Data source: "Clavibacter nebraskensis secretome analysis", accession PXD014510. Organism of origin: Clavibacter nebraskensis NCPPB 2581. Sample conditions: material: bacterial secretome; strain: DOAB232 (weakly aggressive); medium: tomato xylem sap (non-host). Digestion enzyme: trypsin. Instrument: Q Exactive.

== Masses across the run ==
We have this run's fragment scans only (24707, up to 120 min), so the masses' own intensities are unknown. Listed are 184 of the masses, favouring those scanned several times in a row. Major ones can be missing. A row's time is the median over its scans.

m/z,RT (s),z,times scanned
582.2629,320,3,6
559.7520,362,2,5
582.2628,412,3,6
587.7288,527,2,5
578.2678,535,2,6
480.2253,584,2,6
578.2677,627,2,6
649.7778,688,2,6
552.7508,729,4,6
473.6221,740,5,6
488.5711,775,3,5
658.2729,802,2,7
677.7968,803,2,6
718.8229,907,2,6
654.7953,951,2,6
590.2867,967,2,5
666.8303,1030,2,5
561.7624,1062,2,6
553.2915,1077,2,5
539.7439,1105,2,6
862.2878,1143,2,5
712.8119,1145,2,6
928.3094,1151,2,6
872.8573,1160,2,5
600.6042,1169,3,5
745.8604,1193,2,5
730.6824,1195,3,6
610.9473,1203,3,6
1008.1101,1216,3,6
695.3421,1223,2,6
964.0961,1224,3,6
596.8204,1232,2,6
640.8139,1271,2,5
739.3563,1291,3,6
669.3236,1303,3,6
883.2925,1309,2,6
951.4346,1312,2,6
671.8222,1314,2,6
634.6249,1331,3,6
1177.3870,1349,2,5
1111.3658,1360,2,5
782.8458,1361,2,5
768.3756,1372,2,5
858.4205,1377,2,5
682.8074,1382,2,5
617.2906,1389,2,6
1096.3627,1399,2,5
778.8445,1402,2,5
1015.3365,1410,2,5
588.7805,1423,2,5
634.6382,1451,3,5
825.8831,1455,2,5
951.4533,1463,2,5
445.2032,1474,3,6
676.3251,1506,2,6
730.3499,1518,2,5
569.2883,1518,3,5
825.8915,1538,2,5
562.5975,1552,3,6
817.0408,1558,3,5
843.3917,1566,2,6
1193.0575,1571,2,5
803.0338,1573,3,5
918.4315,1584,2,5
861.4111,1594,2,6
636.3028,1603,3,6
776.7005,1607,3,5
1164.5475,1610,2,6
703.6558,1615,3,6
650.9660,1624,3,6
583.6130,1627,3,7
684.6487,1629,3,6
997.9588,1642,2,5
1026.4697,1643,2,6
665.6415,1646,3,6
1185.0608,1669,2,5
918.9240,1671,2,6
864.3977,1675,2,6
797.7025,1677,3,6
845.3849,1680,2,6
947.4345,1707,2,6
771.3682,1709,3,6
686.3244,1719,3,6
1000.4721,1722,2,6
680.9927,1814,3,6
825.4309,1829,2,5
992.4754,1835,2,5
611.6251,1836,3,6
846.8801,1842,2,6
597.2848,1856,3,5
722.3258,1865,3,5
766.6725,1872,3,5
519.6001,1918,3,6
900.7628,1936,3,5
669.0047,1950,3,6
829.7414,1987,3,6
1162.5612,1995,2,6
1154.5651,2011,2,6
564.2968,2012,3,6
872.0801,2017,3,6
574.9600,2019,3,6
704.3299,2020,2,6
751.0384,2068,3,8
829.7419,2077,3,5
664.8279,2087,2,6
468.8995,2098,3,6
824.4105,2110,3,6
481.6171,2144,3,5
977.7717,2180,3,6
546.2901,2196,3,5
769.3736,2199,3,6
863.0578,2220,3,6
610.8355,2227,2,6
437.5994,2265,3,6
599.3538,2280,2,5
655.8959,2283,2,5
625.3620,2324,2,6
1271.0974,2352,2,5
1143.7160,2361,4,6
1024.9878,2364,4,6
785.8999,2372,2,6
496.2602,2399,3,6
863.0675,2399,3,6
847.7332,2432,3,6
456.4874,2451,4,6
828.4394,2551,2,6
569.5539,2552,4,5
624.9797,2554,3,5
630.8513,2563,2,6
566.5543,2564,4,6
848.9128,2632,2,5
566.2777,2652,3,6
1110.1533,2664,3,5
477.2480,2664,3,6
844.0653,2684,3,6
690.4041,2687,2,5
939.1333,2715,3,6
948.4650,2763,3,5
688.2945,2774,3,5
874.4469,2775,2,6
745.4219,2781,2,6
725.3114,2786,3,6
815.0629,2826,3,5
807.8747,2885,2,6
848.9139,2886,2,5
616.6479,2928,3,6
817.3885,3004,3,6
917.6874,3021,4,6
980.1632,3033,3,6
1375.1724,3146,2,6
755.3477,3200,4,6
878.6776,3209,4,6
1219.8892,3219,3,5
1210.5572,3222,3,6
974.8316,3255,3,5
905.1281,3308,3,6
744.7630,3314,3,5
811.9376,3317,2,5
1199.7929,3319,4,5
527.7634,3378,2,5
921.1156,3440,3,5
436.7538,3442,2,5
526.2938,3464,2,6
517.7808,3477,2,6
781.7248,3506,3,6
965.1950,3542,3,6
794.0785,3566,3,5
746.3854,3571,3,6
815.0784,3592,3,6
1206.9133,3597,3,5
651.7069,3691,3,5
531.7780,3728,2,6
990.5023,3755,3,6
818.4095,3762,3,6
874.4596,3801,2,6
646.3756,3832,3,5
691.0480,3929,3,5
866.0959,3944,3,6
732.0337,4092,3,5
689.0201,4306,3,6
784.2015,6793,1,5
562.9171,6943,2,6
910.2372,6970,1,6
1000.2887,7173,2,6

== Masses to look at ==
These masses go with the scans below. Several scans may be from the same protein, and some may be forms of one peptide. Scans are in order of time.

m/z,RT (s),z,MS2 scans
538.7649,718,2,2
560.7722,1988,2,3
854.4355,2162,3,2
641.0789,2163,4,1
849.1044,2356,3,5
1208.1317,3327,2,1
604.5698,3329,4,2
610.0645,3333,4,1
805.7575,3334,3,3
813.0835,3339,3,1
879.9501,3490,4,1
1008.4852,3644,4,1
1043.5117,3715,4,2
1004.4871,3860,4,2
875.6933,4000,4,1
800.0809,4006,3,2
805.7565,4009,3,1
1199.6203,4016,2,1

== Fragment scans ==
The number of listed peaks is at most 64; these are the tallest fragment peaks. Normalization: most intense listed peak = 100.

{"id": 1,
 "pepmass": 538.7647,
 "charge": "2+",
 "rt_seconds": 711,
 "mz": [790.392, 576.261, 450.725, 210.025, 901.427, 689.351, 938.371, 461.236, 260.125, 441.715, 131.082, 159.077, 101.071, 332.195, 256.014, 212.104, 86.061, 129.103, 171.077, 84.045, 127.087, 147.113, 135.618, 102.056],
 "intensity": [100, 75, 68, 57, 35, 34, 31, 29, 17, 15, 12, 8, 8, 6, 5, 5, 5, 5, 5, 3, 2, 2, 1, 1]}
Identified fragments: 147.11 -> y1 +K, 332.20 -> y3 +GQ, 461.24 -> y4 +E, 576.26 -> y5 +D, 689.35 -> y6 +I, 790.39 -> y7 +T, 159.08 -> b2 +SA, 129.10 -> y1-H2O, 901.43 -> y8-NH3, 450.73 -> y8-H2O²⁺, 131.08 -> a2, 84.05 -> Imm-E-H2O, 101.07 -> Imm-Q, 102.06 -> Imm-E
Candidates:
  SAQTIDEGQK | high, 99%

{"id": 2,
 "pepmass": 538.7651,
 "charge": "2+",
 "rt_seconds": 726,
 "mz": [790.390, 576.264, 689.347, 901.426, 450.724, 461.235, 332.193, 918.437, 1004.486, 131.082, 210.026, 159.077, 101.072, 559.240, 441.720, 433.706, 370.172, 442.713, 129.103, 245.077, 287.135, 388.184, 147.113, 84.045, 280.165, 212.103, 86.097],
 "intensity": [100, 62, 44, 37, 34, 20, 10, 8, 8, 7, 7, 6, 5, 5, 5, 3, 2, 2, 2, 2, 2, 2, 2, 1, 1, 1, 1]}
The same precursor as scan 1 and at about the same time. Shared peaks include that scan's b2, y1, y3, y4, y5, y6 and y7.
Identified fragments: 147.11 -> y1 +K, 332.19 -> y3 +GQ, 461.24 -> y4 +E, 576.26 -> y5 +D, 689.35 -> y6 +I, 790.39 -> y7 +T, 159.08 -> b2 +SA, 287.14 -> b3 +Q, 388.18 -> b4 +T, 129.10 -> y1-H2O, 559.24 -> y5-NH3, 901.43 -> y8-NH3, 450.72 -> y8-H2O²⁺, 370.17 -> b4-H2O, 131.08 -> a2, 245.08 -> internal DE, 84.05 -> Imm-E-H2O, 86.10 -> Imm-L/I, 101.07 -> Imm-Q
Candidates:
  SAQTIDEGQK | high, 99%

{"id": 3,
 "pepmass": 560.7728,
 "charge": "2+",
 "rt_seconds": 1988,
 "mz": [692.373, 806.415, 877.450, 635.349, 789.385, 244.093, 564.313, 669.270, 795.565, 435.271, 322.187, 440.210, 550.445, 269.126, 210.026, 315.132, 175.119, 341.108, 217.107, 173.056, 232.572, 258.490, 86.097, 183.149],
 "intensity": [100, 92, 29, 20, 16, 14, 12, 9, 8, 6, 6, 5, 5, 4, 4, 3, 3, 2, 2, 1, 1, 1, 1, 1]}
Identified fragments: 175.12 -> y1 +R, 322.19 -> y2 +F, 435.27 -> y3 +L, 564.31 -> y4 +E, 635.35 -> y5 +A, 692.37 -> y6 +G, 806.42 -> y7 +N, 877.45 -> y8 +A, 173.06 -> b2 +GD, 244.09 -> b3 +A, 315.13 -> b4 +A, 789.39 -> y7-NH3, 86.10 -> Imm-L/I
Candidates:
  GDAANGAELFR | high, 99%

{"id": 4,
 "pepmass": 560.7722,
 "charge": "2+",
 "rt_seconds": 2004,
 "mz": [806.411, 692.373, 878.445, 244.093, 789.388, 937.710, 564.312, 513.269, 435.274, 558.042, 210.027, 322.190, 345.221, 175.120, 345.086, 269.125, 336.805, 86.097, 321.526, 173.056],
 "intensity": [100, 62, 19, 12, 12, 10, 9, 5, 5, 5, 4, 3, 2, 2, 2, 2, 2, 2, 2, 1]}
Same precursor as scan 3 and at about the same time. The peaks in common include that scan's b2, b3, y1, y2, y3, y4, y6 and y7.
Identified fragments: 175.12 -> y1 +R, 322.19 -> y2 +F, 435.27 -> y3 +L, 564.31 -> y4 +E, 692.37 -> y6 +GA, 806.41 -> y7 +N, 173.06 -> b2 +GD, 244.09 -> b3 +A, 789.39 -> y7-NH3, 86.10 -> Imm-L/I
Candidates:
  GDAANGAELFR | high, 99%

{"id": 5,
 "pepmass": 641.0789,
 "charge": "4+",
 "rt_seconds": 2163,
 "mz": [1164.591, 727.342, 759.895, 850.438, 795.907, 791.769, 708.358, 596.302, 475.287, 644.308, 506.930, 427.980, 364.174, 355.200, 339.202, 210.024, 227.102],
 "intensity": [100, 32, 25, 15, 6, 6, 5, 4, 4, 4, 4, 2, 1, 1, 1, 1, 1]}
Identified fragments: 475.29 -> y4, 1164.59 -> y10, 759.90 -> y13²⁺ +PEK, 506.93 -> y13³⁺, 644.31 -> b6, 850.44 -> y15-H2O²⁺, 727.34 -> b7-H2O, 227.10 -> internal PE, 339.20 -> internal PLQ, 355.20 -> internal PEK
Candidates:
  M(ox)PLQGTTVQAPEKPTQFTDTQVK | low, 60%
  none of these | low, 40%

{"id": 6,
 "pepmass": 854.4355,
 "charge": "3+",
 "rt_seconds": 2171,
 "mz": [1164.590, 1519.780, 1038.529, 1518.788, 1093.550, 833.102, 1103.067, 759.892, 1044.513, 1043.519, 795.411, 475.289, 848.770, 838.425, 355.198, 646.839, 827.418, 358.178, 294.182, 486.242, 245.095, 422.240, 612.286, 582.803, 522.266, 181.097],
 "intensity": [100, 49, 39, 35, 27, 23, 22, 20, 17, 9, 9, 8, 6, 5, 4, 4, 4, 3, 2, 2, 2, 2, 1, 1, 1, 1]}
Identified fragments: 475.29 -> y4, 838.43 -> y7 +FTD, 1164.59 -> y10 +PTQ, 582.80 -> y10²⁺, 646.84 -> y11²⁺ +K, 1518.79 -> y13 +PE, 759.89 -> y13²⁺, 795.41 -> y14²⁺ +A, 1038.53 -> y19²⁺, 245.10 -> b2 +M(ox)P, 358.18 -> b3 +L, 486.24 -> b4 +Q, 1043.52 -> b10, 1093.55 -> y20-H2O²⁺, 181.10 -> b2-CH4SO, 294.18 -> b3-CH4SO, 422.24 -> b4-CH4SO, 833.10 -> precursor-CH4SO³⁺, 848.77 -> precursor-NH3³⁺, 355.20 -> internal PEK, 1519.78 -> y13 M+1
Candidates:
  M(ox)PLQGTTVQAPEKPTQFTDTQVK | fairly high, 90%

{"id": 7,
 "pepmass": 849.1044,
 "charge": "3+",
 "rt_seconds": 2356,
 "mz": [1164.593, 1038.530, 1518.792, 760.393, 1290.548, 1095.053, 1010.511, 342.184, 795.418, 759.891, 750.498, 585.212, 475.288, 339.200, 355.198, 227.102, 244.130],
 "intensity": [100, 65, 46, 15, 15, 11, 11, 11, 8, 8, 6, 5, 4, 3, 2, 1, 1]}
Relative to scan 6, the neutral mass is about 15.99 Da lighter. Recurring here: scan 6's y4, y10, y13, y13²⁺, y14²⁺ and y19²⁺. Shifted by that mass: scan 6's b3 to 342.18.
Identified fragments: 475.29 -> y4, 1164.59 -> y10, 1518.79 -> y13 +PEK, 759.89 -> y13²⁺, 795.42 -> y14²⁺ +A, 1038.53 -> y19²⁺, 342.18 -> b3 +MPL, 1010.51 -> b10-NH3, 227.10 -> internal PE, 339.20 -> internal PLQ, 355.20 -> internal PEK
Candidates:
  MPLQGTTVQAPEKPTQFTDTQVK | fairly high, 90%

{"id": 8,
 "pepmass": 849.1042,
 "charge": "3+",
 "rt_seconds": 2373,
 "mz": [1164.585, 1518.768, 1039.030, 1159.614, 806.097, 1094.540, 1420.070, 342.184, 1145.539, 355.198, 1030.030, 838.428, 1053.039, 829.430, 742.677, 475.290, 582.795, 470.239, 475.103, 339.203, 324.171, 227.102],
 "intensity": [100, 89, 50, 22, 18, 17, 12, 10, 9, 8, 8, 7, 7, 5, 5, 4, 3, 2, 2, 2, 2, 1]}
The same precursor as scan 7 and at about the same time. Recurring here: that scan's b3, y4, y10 and y13.
Identified fragments: 475.29 -> y4, 838.43 -> y7 +FTD, 1164.59 -> y10 +PTQ, 582.80 -> y10²⁺, 1518.77 -> y13 +PEK, 342.18 -> b3 +MPL, 470.24 -> b4 +Q, 1030.03 -> y19-NH3²⁺, 324.17 -> b3-H2O, 227.10 -> internal PE, 339.20 -> internal PLQ, 355.20 -> internal PEK
Candidates:
  MPLQGTTVQAPEKPTQFTDTQVK | fairly high, 90%

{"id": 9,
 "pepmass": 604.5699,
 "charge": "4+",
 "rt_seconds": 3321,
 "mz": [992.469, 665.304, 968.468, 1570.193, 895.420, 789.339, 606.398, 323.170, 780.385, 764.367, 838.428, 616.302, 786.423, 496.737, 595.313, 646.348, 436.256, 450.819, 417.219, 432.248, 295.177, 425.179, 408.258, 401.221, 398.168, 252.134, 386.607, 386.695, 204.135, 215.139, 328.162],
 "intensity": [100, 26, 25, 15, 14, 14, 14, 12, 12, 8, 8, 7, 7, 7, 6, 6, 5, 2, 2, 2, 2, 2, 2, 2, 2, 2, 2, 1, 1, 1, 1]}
Identified fragments: 204.14 -> y2 +GK, 432.25 -> y4 +LD, 595.31 -> y5 +Y, 780.39 -> y7 +GQ, 895.42 -> y8 +D, 992.47 -> y9 +P, 496.74 -> y9²⁺, 646.35 -> b6, 295.18 -> b3-H2O, 786.42 -> b8-H2O, 252.13 -> internal PGP, 323.17 -> internal APGP, 398.17 -> internal PDGQ, 436.26 -> internal PGPAI
Candidates:
  QLAAYVASLAPGPAIPDGQYLDGK | fairly high, 90%

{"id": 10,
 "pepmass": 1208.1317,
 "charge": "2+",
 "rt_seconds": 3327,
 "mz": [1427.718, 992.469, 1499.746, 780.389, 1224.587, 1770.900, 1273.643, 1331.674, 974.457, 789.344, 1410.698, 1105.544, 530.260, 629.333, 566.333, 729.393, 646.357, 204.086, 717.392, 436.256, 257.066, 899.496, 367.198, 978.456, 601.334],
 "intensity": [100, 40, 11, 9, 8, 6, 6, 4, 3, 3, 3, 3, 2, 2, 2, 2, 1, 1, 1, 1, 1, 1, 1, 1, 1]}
The same neutral mass as scan 9, at another charge and at about the same time. Shared peaks include that scan's b6, y7 and y9.
Identified fragments: 780.39 -> y7, 992.47 -> y9 +PD, 1105.54 -> y10 +I, 1273.64 -> y12 +PA, 1427.72 -> y14 +PG, 646.36 -> b6, 717.39 -> b7 +A, 974.46 -> y9-H2O, 1410.70 -> y14-NH3, 367.20 -> b4-NH3, 530.26 -> b5-NH3, 629.33 -> b6-NH3, 899.50 -> b9-H2O, 436.26 -> internal PGPAI
Candidates:
  QLAAYVASLAPGPAIPDGQYLDGK | fairly high, 90%

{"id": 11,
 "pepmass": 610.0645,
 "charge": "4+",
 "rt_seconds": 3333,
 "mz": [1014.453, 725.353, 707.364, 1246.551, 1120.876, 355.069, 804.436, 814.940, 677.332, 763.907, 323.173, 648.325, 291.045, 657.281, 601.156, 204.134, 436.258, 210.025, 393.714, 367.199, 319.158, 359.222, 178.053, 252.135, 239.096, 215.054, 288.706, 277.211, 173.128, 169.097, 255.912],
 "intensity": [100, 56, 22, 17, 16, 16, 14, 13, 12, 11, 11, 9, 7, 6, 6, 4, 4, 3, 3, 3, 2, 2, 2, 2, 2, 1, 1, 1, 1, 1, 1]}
Identified fragments: 204.13 -> y2 +GK, 319.16 -> y3 +D, 1014.45 -> y9, 648.33 -> y12²⁺ +PAI, 725.35 -> y14²⁺ +PG, 804.44 -> b8, 367.20 -> b4-NH3, 169.10 -> internal AP, 252.14 -> internal PGP, 323.17 -> internal APGP, 436.26 -> internal PGPAI
Candidates:
  QLAAYVASLAPGPAIPDGQYLDGK with a sodium ion in place of a proton (+21.982 Da) (unlocalised) | low, 40%
  none of these | low, 60%

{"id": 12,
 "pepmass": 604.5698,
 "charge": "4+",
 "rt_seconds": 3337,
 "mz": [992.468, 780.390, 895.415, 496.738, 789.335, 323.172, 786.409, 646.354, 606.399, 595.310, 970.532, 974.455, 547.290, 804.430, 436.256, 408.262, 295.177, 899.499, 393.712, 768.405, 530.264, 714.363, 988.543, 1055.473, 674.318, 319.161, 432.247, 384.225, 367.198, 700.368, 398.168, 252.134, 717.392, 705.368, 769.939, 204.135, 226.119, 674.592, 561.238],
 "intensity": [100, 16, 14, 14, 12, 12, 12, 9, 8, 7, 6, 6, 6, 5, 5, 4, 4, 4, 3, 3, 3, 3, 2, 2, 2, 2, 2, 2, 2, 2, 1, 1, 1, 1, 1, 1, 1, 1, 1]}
Same precursor as scan 9 and at about the same time. The peaks in common include scan 9's b6, y2, y4, y5, y7, y8, y9 and y9²⁺.
Identified fragments: 204.14 -> y2 +GK, 319.16 -> y3 +D, 432.25 -> y4 +L, 595.31 -> y5 +Y, 780.39 -> y7 +GQ, 895.42 -> y8 +D, 992.47 -> y9 +P, 496.74 -> y9²⁺, 714.36 -> y14²⁺, 384.23 -> b4, 547.29 -> b5 +Y, 646.35 -> b6 +V, 717.39 -> b7 +A, 804.43 -> b8 +S, 988.54 -> b10 +LA, 974.46 -> y9-H2O, 295.18 -> b3-H2O, 367.20 -> b4-NH3, 530.26 -> b5-NH3, 700.37 -> b7-NH3, 786.41 -> b8-H2O, 899.50 -> b9-H2O, 970.53 -> b10-H2O, 226.12 -> internal APG, 252.13 -> internal PGP, 323.17 -> internal APGP, 398.17 -> internal PDGQ, 436.26 -> internal PGPAI, 674.32 -> internal PDGQYL
Candidates:
  QLAAYVASLAPGPAIPDGQYLDGK | high, 99%

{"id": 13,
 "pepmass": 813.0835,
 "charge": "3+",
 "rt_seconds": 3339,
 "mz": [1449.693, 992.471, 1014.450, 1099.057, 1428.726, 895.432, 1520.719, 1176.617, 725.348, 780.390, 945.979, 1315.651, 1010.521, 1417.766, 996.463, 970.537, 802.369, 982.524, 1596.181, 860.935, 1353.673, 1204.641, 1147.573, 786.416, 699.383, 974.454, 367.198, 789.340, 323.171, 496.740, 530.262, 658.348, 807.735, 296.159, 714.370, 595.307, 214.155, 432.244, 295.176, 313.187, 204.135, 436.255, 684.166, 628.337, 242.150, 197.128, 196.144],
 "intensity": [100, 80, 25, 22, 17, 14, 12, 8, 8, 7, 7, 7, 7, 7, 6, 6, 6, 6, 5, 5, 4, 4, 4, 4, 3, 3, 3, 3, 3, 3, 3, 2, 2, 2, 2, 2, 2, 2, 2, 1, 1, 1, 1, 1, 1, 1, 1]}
Identified fragments: no ion series assigned
Candidates: no peptide assigned

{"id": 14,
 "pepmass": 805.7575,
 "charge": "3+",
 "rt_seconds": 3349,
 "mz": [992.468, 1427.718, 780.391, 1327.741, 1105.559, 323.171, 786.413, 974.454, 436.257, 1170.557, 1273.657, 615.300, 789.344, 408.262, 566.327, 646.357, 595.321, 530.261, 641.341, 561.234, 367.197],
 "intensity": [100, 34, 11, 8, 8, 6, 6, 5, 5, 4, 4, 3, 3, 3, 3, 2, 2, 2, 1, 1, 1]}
Same neutral mass as scan 9, at another charge and at about the same time. The peaks in common include scan 9's b6, y7 and y9.
Identified fragments: 780.39 -> y7, 992.47 -> y9 +PD, 1105.56 -> y10 +I, 1273.66 -> y12 +PA, 1427.72 -> y14 +PG, 646.36 -> b6, 974.45 -> y9-H2O, 367.20 -> b4-NH3, 530.26 -> b5-NH3, 786.41 -> b8-H2O, 323.17 -> internal APGP, 436.26 -> internal PGPAI, 561.23 -> internal PDGQY
Candidates:
  QLAAYVASLAPGPAIPDGQYLDGK | fairly high, 90%

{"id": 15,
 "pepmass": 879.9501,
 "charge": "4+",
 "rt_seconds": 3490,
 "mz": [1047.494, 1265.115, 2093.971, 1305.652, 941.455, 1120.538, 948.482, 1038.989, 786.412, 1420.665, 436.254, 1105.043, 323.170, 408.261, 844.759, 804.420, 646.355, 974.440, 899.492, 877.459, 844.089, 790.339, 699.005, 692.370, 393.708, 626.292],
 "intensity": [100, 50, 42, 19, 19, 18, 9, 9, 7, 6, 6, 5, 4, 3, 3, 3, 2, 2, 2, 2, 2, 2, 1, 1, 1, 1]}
Compared with scan 9, the neutral mass is about 1101.52 Da heavier. The peaks in common include scan 9's b6. Moved by the same mass, divided by the ion's charge: scan 9's y2 to 1305.65 (y13 here), y9 to 2093.97 (y20 here), y9²⁺ to 1047.49 (y20²⁺ here).
Identified fragments: 692.37 -> y6, 877.46 -> y8 +AN, 948.48 -> y9 +A, 1120.54 -> y11 +GD, 1305.65 -> y13 +GK, 1420.67 -> y14 +D, 941.46 -> y18²⁺, 2093.97 -> y20 +PD, 1047.49 -> y20²⁺, 1265.12 -> y25²⁺, 646.36 -> b6, 804.42 -> b8 +AS, 1038.99 -> y20-NH3²⁺, 786.41 -> b8-H2O, 899.49 -> b9-H2O, 323.17 -> internal APGP, 436.25 -> internal PGPAI
Candidates:
  QLAAYVASLAPGPAIPDGQYLDGKGDAANGAELFR | fairly high, 90%

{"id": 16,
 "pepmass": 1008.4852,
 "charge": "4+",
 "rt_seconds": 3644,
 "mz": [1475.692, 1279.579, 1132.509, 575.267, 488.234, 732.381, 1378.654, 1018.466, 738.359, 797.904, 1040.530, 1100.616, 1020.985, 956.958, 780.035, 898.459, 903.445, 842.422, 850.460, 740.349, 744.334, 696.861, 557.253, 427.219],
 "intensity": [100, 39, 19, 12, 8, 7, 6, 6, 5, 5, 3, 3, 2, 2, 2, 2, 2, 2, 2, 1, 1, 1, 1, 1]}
Identified fragments: 488.23 -> y4, 575.27 -> y5 +S, 903.45 -> y8 +TNI, 1018.47 -> y9 +D, 1132.51 -> y10 +N, 1279.58 -> y11 +F, 1378.65 -> y12 +V, 1475.69 -> y13 +P, 738.36 -> y13²⁺, 557.25 -> y5-H2O, 732.38 -> b14-H2O²⁺, 427.22 -> internal PSLE
Candidates:
  FAPSLEGVAPVHIYEAM(ox)VTGPQNMPVFNDTNISPEDK | low, 45%
  FAPSLEGVAPVHIYEAMVTGPQNM(ox)PVFNDTNISPEDK | very low, 15%
  none of these | low, 40%

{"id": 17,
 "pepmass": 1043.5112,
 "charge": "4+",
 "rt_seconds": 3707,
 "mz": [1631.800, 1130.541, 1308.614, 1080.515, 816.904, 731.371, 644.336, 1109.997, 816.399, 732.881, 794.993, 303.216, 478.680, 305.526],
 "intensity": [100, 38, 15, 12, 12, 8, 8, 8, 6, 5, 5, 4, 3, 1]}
Identified fragments: 303.22 -> y2 +KR, 644.34 -> y5 +PED, 731.37 -> y6 +S, 1631.80 -> y14, 816.40 -> y14²⁺, 1130.54 -> y20²⁺
Candidates:
  FAPSLEGVAPVHIYEAMVTGPQNMPVFNDTNISPEDKR | low, 60%
  none of these | low, 40%

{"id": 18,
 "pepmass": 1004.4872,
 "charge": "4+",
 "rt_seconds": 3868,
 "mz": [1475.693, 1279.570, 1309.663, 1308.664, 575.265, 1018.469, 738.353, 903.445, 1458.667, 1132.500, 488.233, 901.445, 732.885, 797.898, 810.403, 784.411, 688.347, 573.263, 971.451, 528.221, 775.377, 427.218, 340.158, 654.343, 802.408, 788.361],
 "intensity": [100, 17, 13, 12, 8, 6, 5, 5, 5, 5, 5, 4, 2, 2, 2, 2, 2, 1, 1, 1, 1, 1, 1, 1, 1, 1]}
Identified fragments: 488.23 -> y4, 575.27 -> y5 +S, 688.35 -> y6 +I, 903.45 -> y8 +TN, 1018.47 -> y9 +D, 1132.50 -> y10 +N, 1279.57 -> y11 +F, 1475.69 -> y13 +PV, 738.35 -> y13²⁺, 1458.67 -> y13-NH3, 340.16 -> internal PQN, 427.22 -> internal PSLE, 573.26 -> internal PVFND
Candidates:
  FAPSLEGVAPVHIYEAMVTGPQNMPVFNDTNISPEDK | fairly high, 90%

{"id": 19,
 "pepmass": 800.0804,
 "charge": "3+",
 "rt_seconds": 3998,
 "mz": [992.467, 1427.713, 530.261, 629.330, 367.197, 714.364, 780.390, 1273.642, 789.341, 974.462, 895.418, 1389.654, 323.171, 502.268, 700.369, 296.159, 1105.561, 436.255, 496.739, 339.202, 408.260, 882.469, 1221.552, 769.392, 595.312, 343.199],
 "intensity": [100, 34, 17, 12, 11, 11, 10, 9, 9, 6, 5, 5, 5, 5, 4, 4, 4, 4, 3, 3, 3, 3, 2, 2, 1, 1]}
Relative to scan 10, the neutral mass is about 17.03 Da lighter. The peaks in common include that scan's y7, y9, y10, y12 and y14. Moved by the same mass: scan 10's b6 to 629.33, b7 to 700.37.
Identified fragments: 595.31 -> y5, 780.39 -> y7 +GQ, 895.42 -> y8 +D, 992.47 -> y9 +P, 496.74 -> y9²⁺, 1105.56 -> y10 +I, 1273.64 -> y12 +PA, 1427.71 -> y14 +PG, 714.36 -> y14²⁺, 296.16 -> b3 +(pyro)-QLA, 367.20 -> b4 +A, 530.26 -> b5 +Y, 629.33 -> b6 +V, 700.37 -> b7 +A, 974.46 -> y9-H2O, 769.39 -> b8-H2O, 882.47 -> b9-H2O, 339.20 -> a4, 502.27 -> a5, 323.17 -> internal APGP, 343.20 -> internal ASLA, 436.26 -> internal PGPAI
Candidates:
  (pyro)-QLAAYVASLAPGPAIPDGQYLDGK | high, 99%

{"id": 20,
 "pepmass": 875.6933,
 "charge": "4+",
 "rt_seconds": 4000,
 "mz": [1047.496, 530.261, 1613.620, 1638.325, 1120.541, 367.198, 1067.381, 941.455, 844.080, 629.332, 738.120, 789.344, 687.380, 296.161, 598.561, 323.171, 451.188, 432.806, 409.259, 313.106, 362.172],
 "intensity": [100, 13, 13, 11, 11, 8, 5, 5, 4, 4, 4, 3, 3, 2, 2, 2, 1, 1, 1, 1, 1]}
Compared with scan 15, this peptide measures about 17.03 Da lighter. Recurring here: scan 15's y11, y18²⁺ and y20²⁺. Shifted by that mass: scan 15's b6 to 629.33.
Identified fragments: 1120.54 -> y11, 941.46 -> y18²⁺, 1047.50 -> y20²⁺ +PD, 1638.33 -> y33²⁺, 296.16 -> b3 +(pyro)-QLA, 367.20 -> b4 +A, 530.26 -> b5 +Y, 629.33 -> b6 +V, 323.17 -> internal APGP
Candidates:
  (pyro)-QLAAYVASLAPGPAIPDGQYLDGKGDAANGAELFR | low, 60%
  none of these | low, 40%

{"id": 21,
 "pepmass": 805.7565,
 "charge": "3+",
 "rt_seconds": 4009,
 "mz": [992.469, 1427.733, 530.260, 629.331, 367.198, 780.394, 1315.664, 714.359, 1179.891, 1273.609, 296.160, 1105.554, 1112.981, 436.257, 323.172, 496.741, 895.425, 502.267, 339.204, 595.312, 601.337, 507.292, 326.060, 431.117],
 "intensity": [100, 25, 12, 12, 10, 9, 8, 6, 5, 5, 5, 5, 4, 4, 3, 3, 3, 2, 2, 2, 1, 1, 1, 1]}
The same neutral mass as scan 10, in a different charge state, but 11 min later. Shared peaks include scan 10's y7, y9, y10 and y14.
Identified fragments: 595.31 -> y5, 780.39 -> y7 +GQ, 895.43 -> y8 +D, 992.47 -> y9 +P, 496.74 -> y9²⁺, 1105.55 -> y10 +I, 1427.73 -> y14, 714.36 -> y14²⁺, 296.16 -> b3-NH3, 367.20 -> b4-NH3, 530.26 -> b5-NH3, 629.33 -> b6-NH3, 323.17 -> internal APGP, 339.20 -> internal LAPG, 436.26 -> internal PGPAI
Candidates:
  QLAAYVASLAPGPAIPDGQYLDGK | fairly high, 90%

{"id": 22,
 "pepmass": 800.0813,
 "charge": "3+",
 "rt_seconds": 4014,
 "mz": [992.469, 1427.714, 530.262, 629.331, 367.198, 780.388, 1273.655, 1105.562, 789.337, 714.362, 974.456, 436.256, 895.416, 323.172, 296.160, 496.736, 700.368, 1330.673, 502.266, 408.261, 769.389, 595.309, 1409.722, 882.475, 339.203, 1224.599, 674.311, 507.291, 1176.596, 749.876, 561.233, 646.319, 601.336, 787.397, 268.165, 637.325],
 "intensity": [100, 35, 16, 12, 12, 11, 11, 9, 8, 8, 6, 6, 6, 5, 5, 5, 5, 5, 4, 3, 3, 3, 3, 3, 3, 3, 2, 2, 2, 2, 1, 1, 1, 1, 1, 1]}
Same precursor as scan 19 and at about the same time. Recurring here: that scan's y7, y8, y9, y9²⁺, y10, y12, y14 and y14²⁺.
Identified fragments: 595.31 -> y5, 780.39 -> y7 +GQ, 895.42 -> y8 +D, 992.47 -> y9 +P, 496.74 -> y9²⁺, 1105.56 -> y10 +I, 1176.60 -> y11 +A, 1273.66 -> y12 +P, 637.33 -> y12²⁺, 1330.67 -> y13 +G, 1427.71 -> y14 +P, 714.36 -> y14²⁺, 749.88 -> y15²⁺ +A, 296.16 -> b3 +(pyro)-QLA, 367.20 -> b4 +A, 530.26 -> b5 +Y, 629.33 -> b6 +V, 700.37 -> b7 +A, 787.40 -> b8 +S, 974.46 -> y9-H2O, 1409.72 -> y14-H2O, 769.39 -> b8-H2O, 882.48 -> b9-H2O, 268.17 -> a3, 339.20 -> a4, 502.27 -> a5, 601.34 -> a6, 323.17 -> internal APGP, 436.26 -> internal PGPAI, 561.23 -> internal PDGQY, 674.31 -> internal PDGQYL
Candidates:
  (pyro)-QLAAYVASLAPGPAIPDGQYLDGK | high, 99%

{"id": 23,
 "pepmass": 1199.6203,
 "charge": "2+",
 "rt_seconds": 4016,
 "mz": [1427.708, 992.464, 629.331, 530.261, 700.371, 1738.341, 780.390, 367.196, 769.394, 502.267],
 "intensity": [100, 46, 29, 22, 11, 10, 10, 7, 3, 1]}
The same neutral mass as scan 22, at another charge and at about the same time. Shared peaks include scan 22's b4, b5, b6, b7, y7, y9 and y14.
Identified fragments: 780.39 -> y7, 992.46 -> y9 +PD, 1427.71 -> y14, 367.20 -> b4, 530.26 -> b5 +Y, 629.33 -> b6 +V, 700.37 -> b7 +A, 769.39 -> b8-H2O, 502.27 -> a5
Candidates:
  (pyro)-QLAAYVASLAPGPAIPDGQYLDGK | fairly high, 90%

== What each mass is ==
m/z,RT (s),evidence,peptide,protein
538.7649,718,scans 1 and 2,SAQTIDEGQK,qcrC
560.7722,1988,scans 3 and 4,GDAANGAELFR,qcrC
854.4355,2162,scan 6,M(ox)PLQGTTVQAPEKPTQFTDTQVK,qcrC
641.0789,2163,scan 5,M(ox)PLQGTTVQAPEKPTQFTDTQVK (uncertain),"qcrC, if the peptide is right"
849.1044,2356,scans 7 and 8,MPLQGTTVQAPEKPTQFTDTQVK,qcrC
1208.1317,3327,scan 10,QLAAYVASLAPGPAIPDGQYLDGK,qcrC
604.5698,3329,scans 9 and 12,QLAAYVASLAPGPAIPDGQYLDGK,qcrC
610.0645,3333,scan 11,QLAAYVASLAPGPAIPDGQYLDGK with a sodium ion in place of a proton (+21.982 Da); the site is not settled (only a guess),"qcrC, if the peptide is right"
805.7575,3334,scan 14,QLAAYVASLAPGPAIPDGQYLDGK,qcrC
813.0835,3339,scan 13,unknown,-
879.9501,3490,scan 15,QLAAYVASLAPGPAIPDGQYLDGKGDAANGAELFR,qcrC
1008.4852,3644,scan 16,FAPSLEGVAPVHIYEAM(ox)VTGPQNMPVFNDTNISPEDK (only a guess),"qcrC, if the peptide is right"
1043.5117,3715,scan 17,FAPSLEGVAPVHIYEAMVTGPQNMPVFNDTNISPEDKR (uncertain),"qcrC, if the peptide is right"
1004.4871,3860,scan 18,FAPSLEGVAPVHIYEAMVTGPQNMPVFNDTNISPEDK,qcrC
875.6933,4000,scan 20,(pyro)-QLAAYVASLAPGPAIPDGQYLDGKGDAANGAELFR (uncertain),"qcrC, if the peptide is right"
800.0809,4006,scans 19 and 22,(pyro)-QLAAYVASLAPGPAIPDGQYLDGK,qcrC
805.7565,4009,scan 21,QLAAYVASLAPGPAIPDGQYLDGK,qcrC
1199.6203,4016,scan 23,(pyro)-QLAAYVASLAPGPAIPDGQYLDGK,qcrC

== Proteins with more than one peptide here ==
- Scans 1, 2, 3, 4, 6, 7, 8, 9, 10, 12, 14, 15, 18, 19, 21, 22 and 23: 6 peptides of Cytochrome bc1 complex cytochrome c subunit (qcrC, A0AAI8ZIN2). These scans cover residues 50-59, 99-156 and 177-213 of its 266 residues. Scans 5, 11, 16, 17 and 20 may belong here too.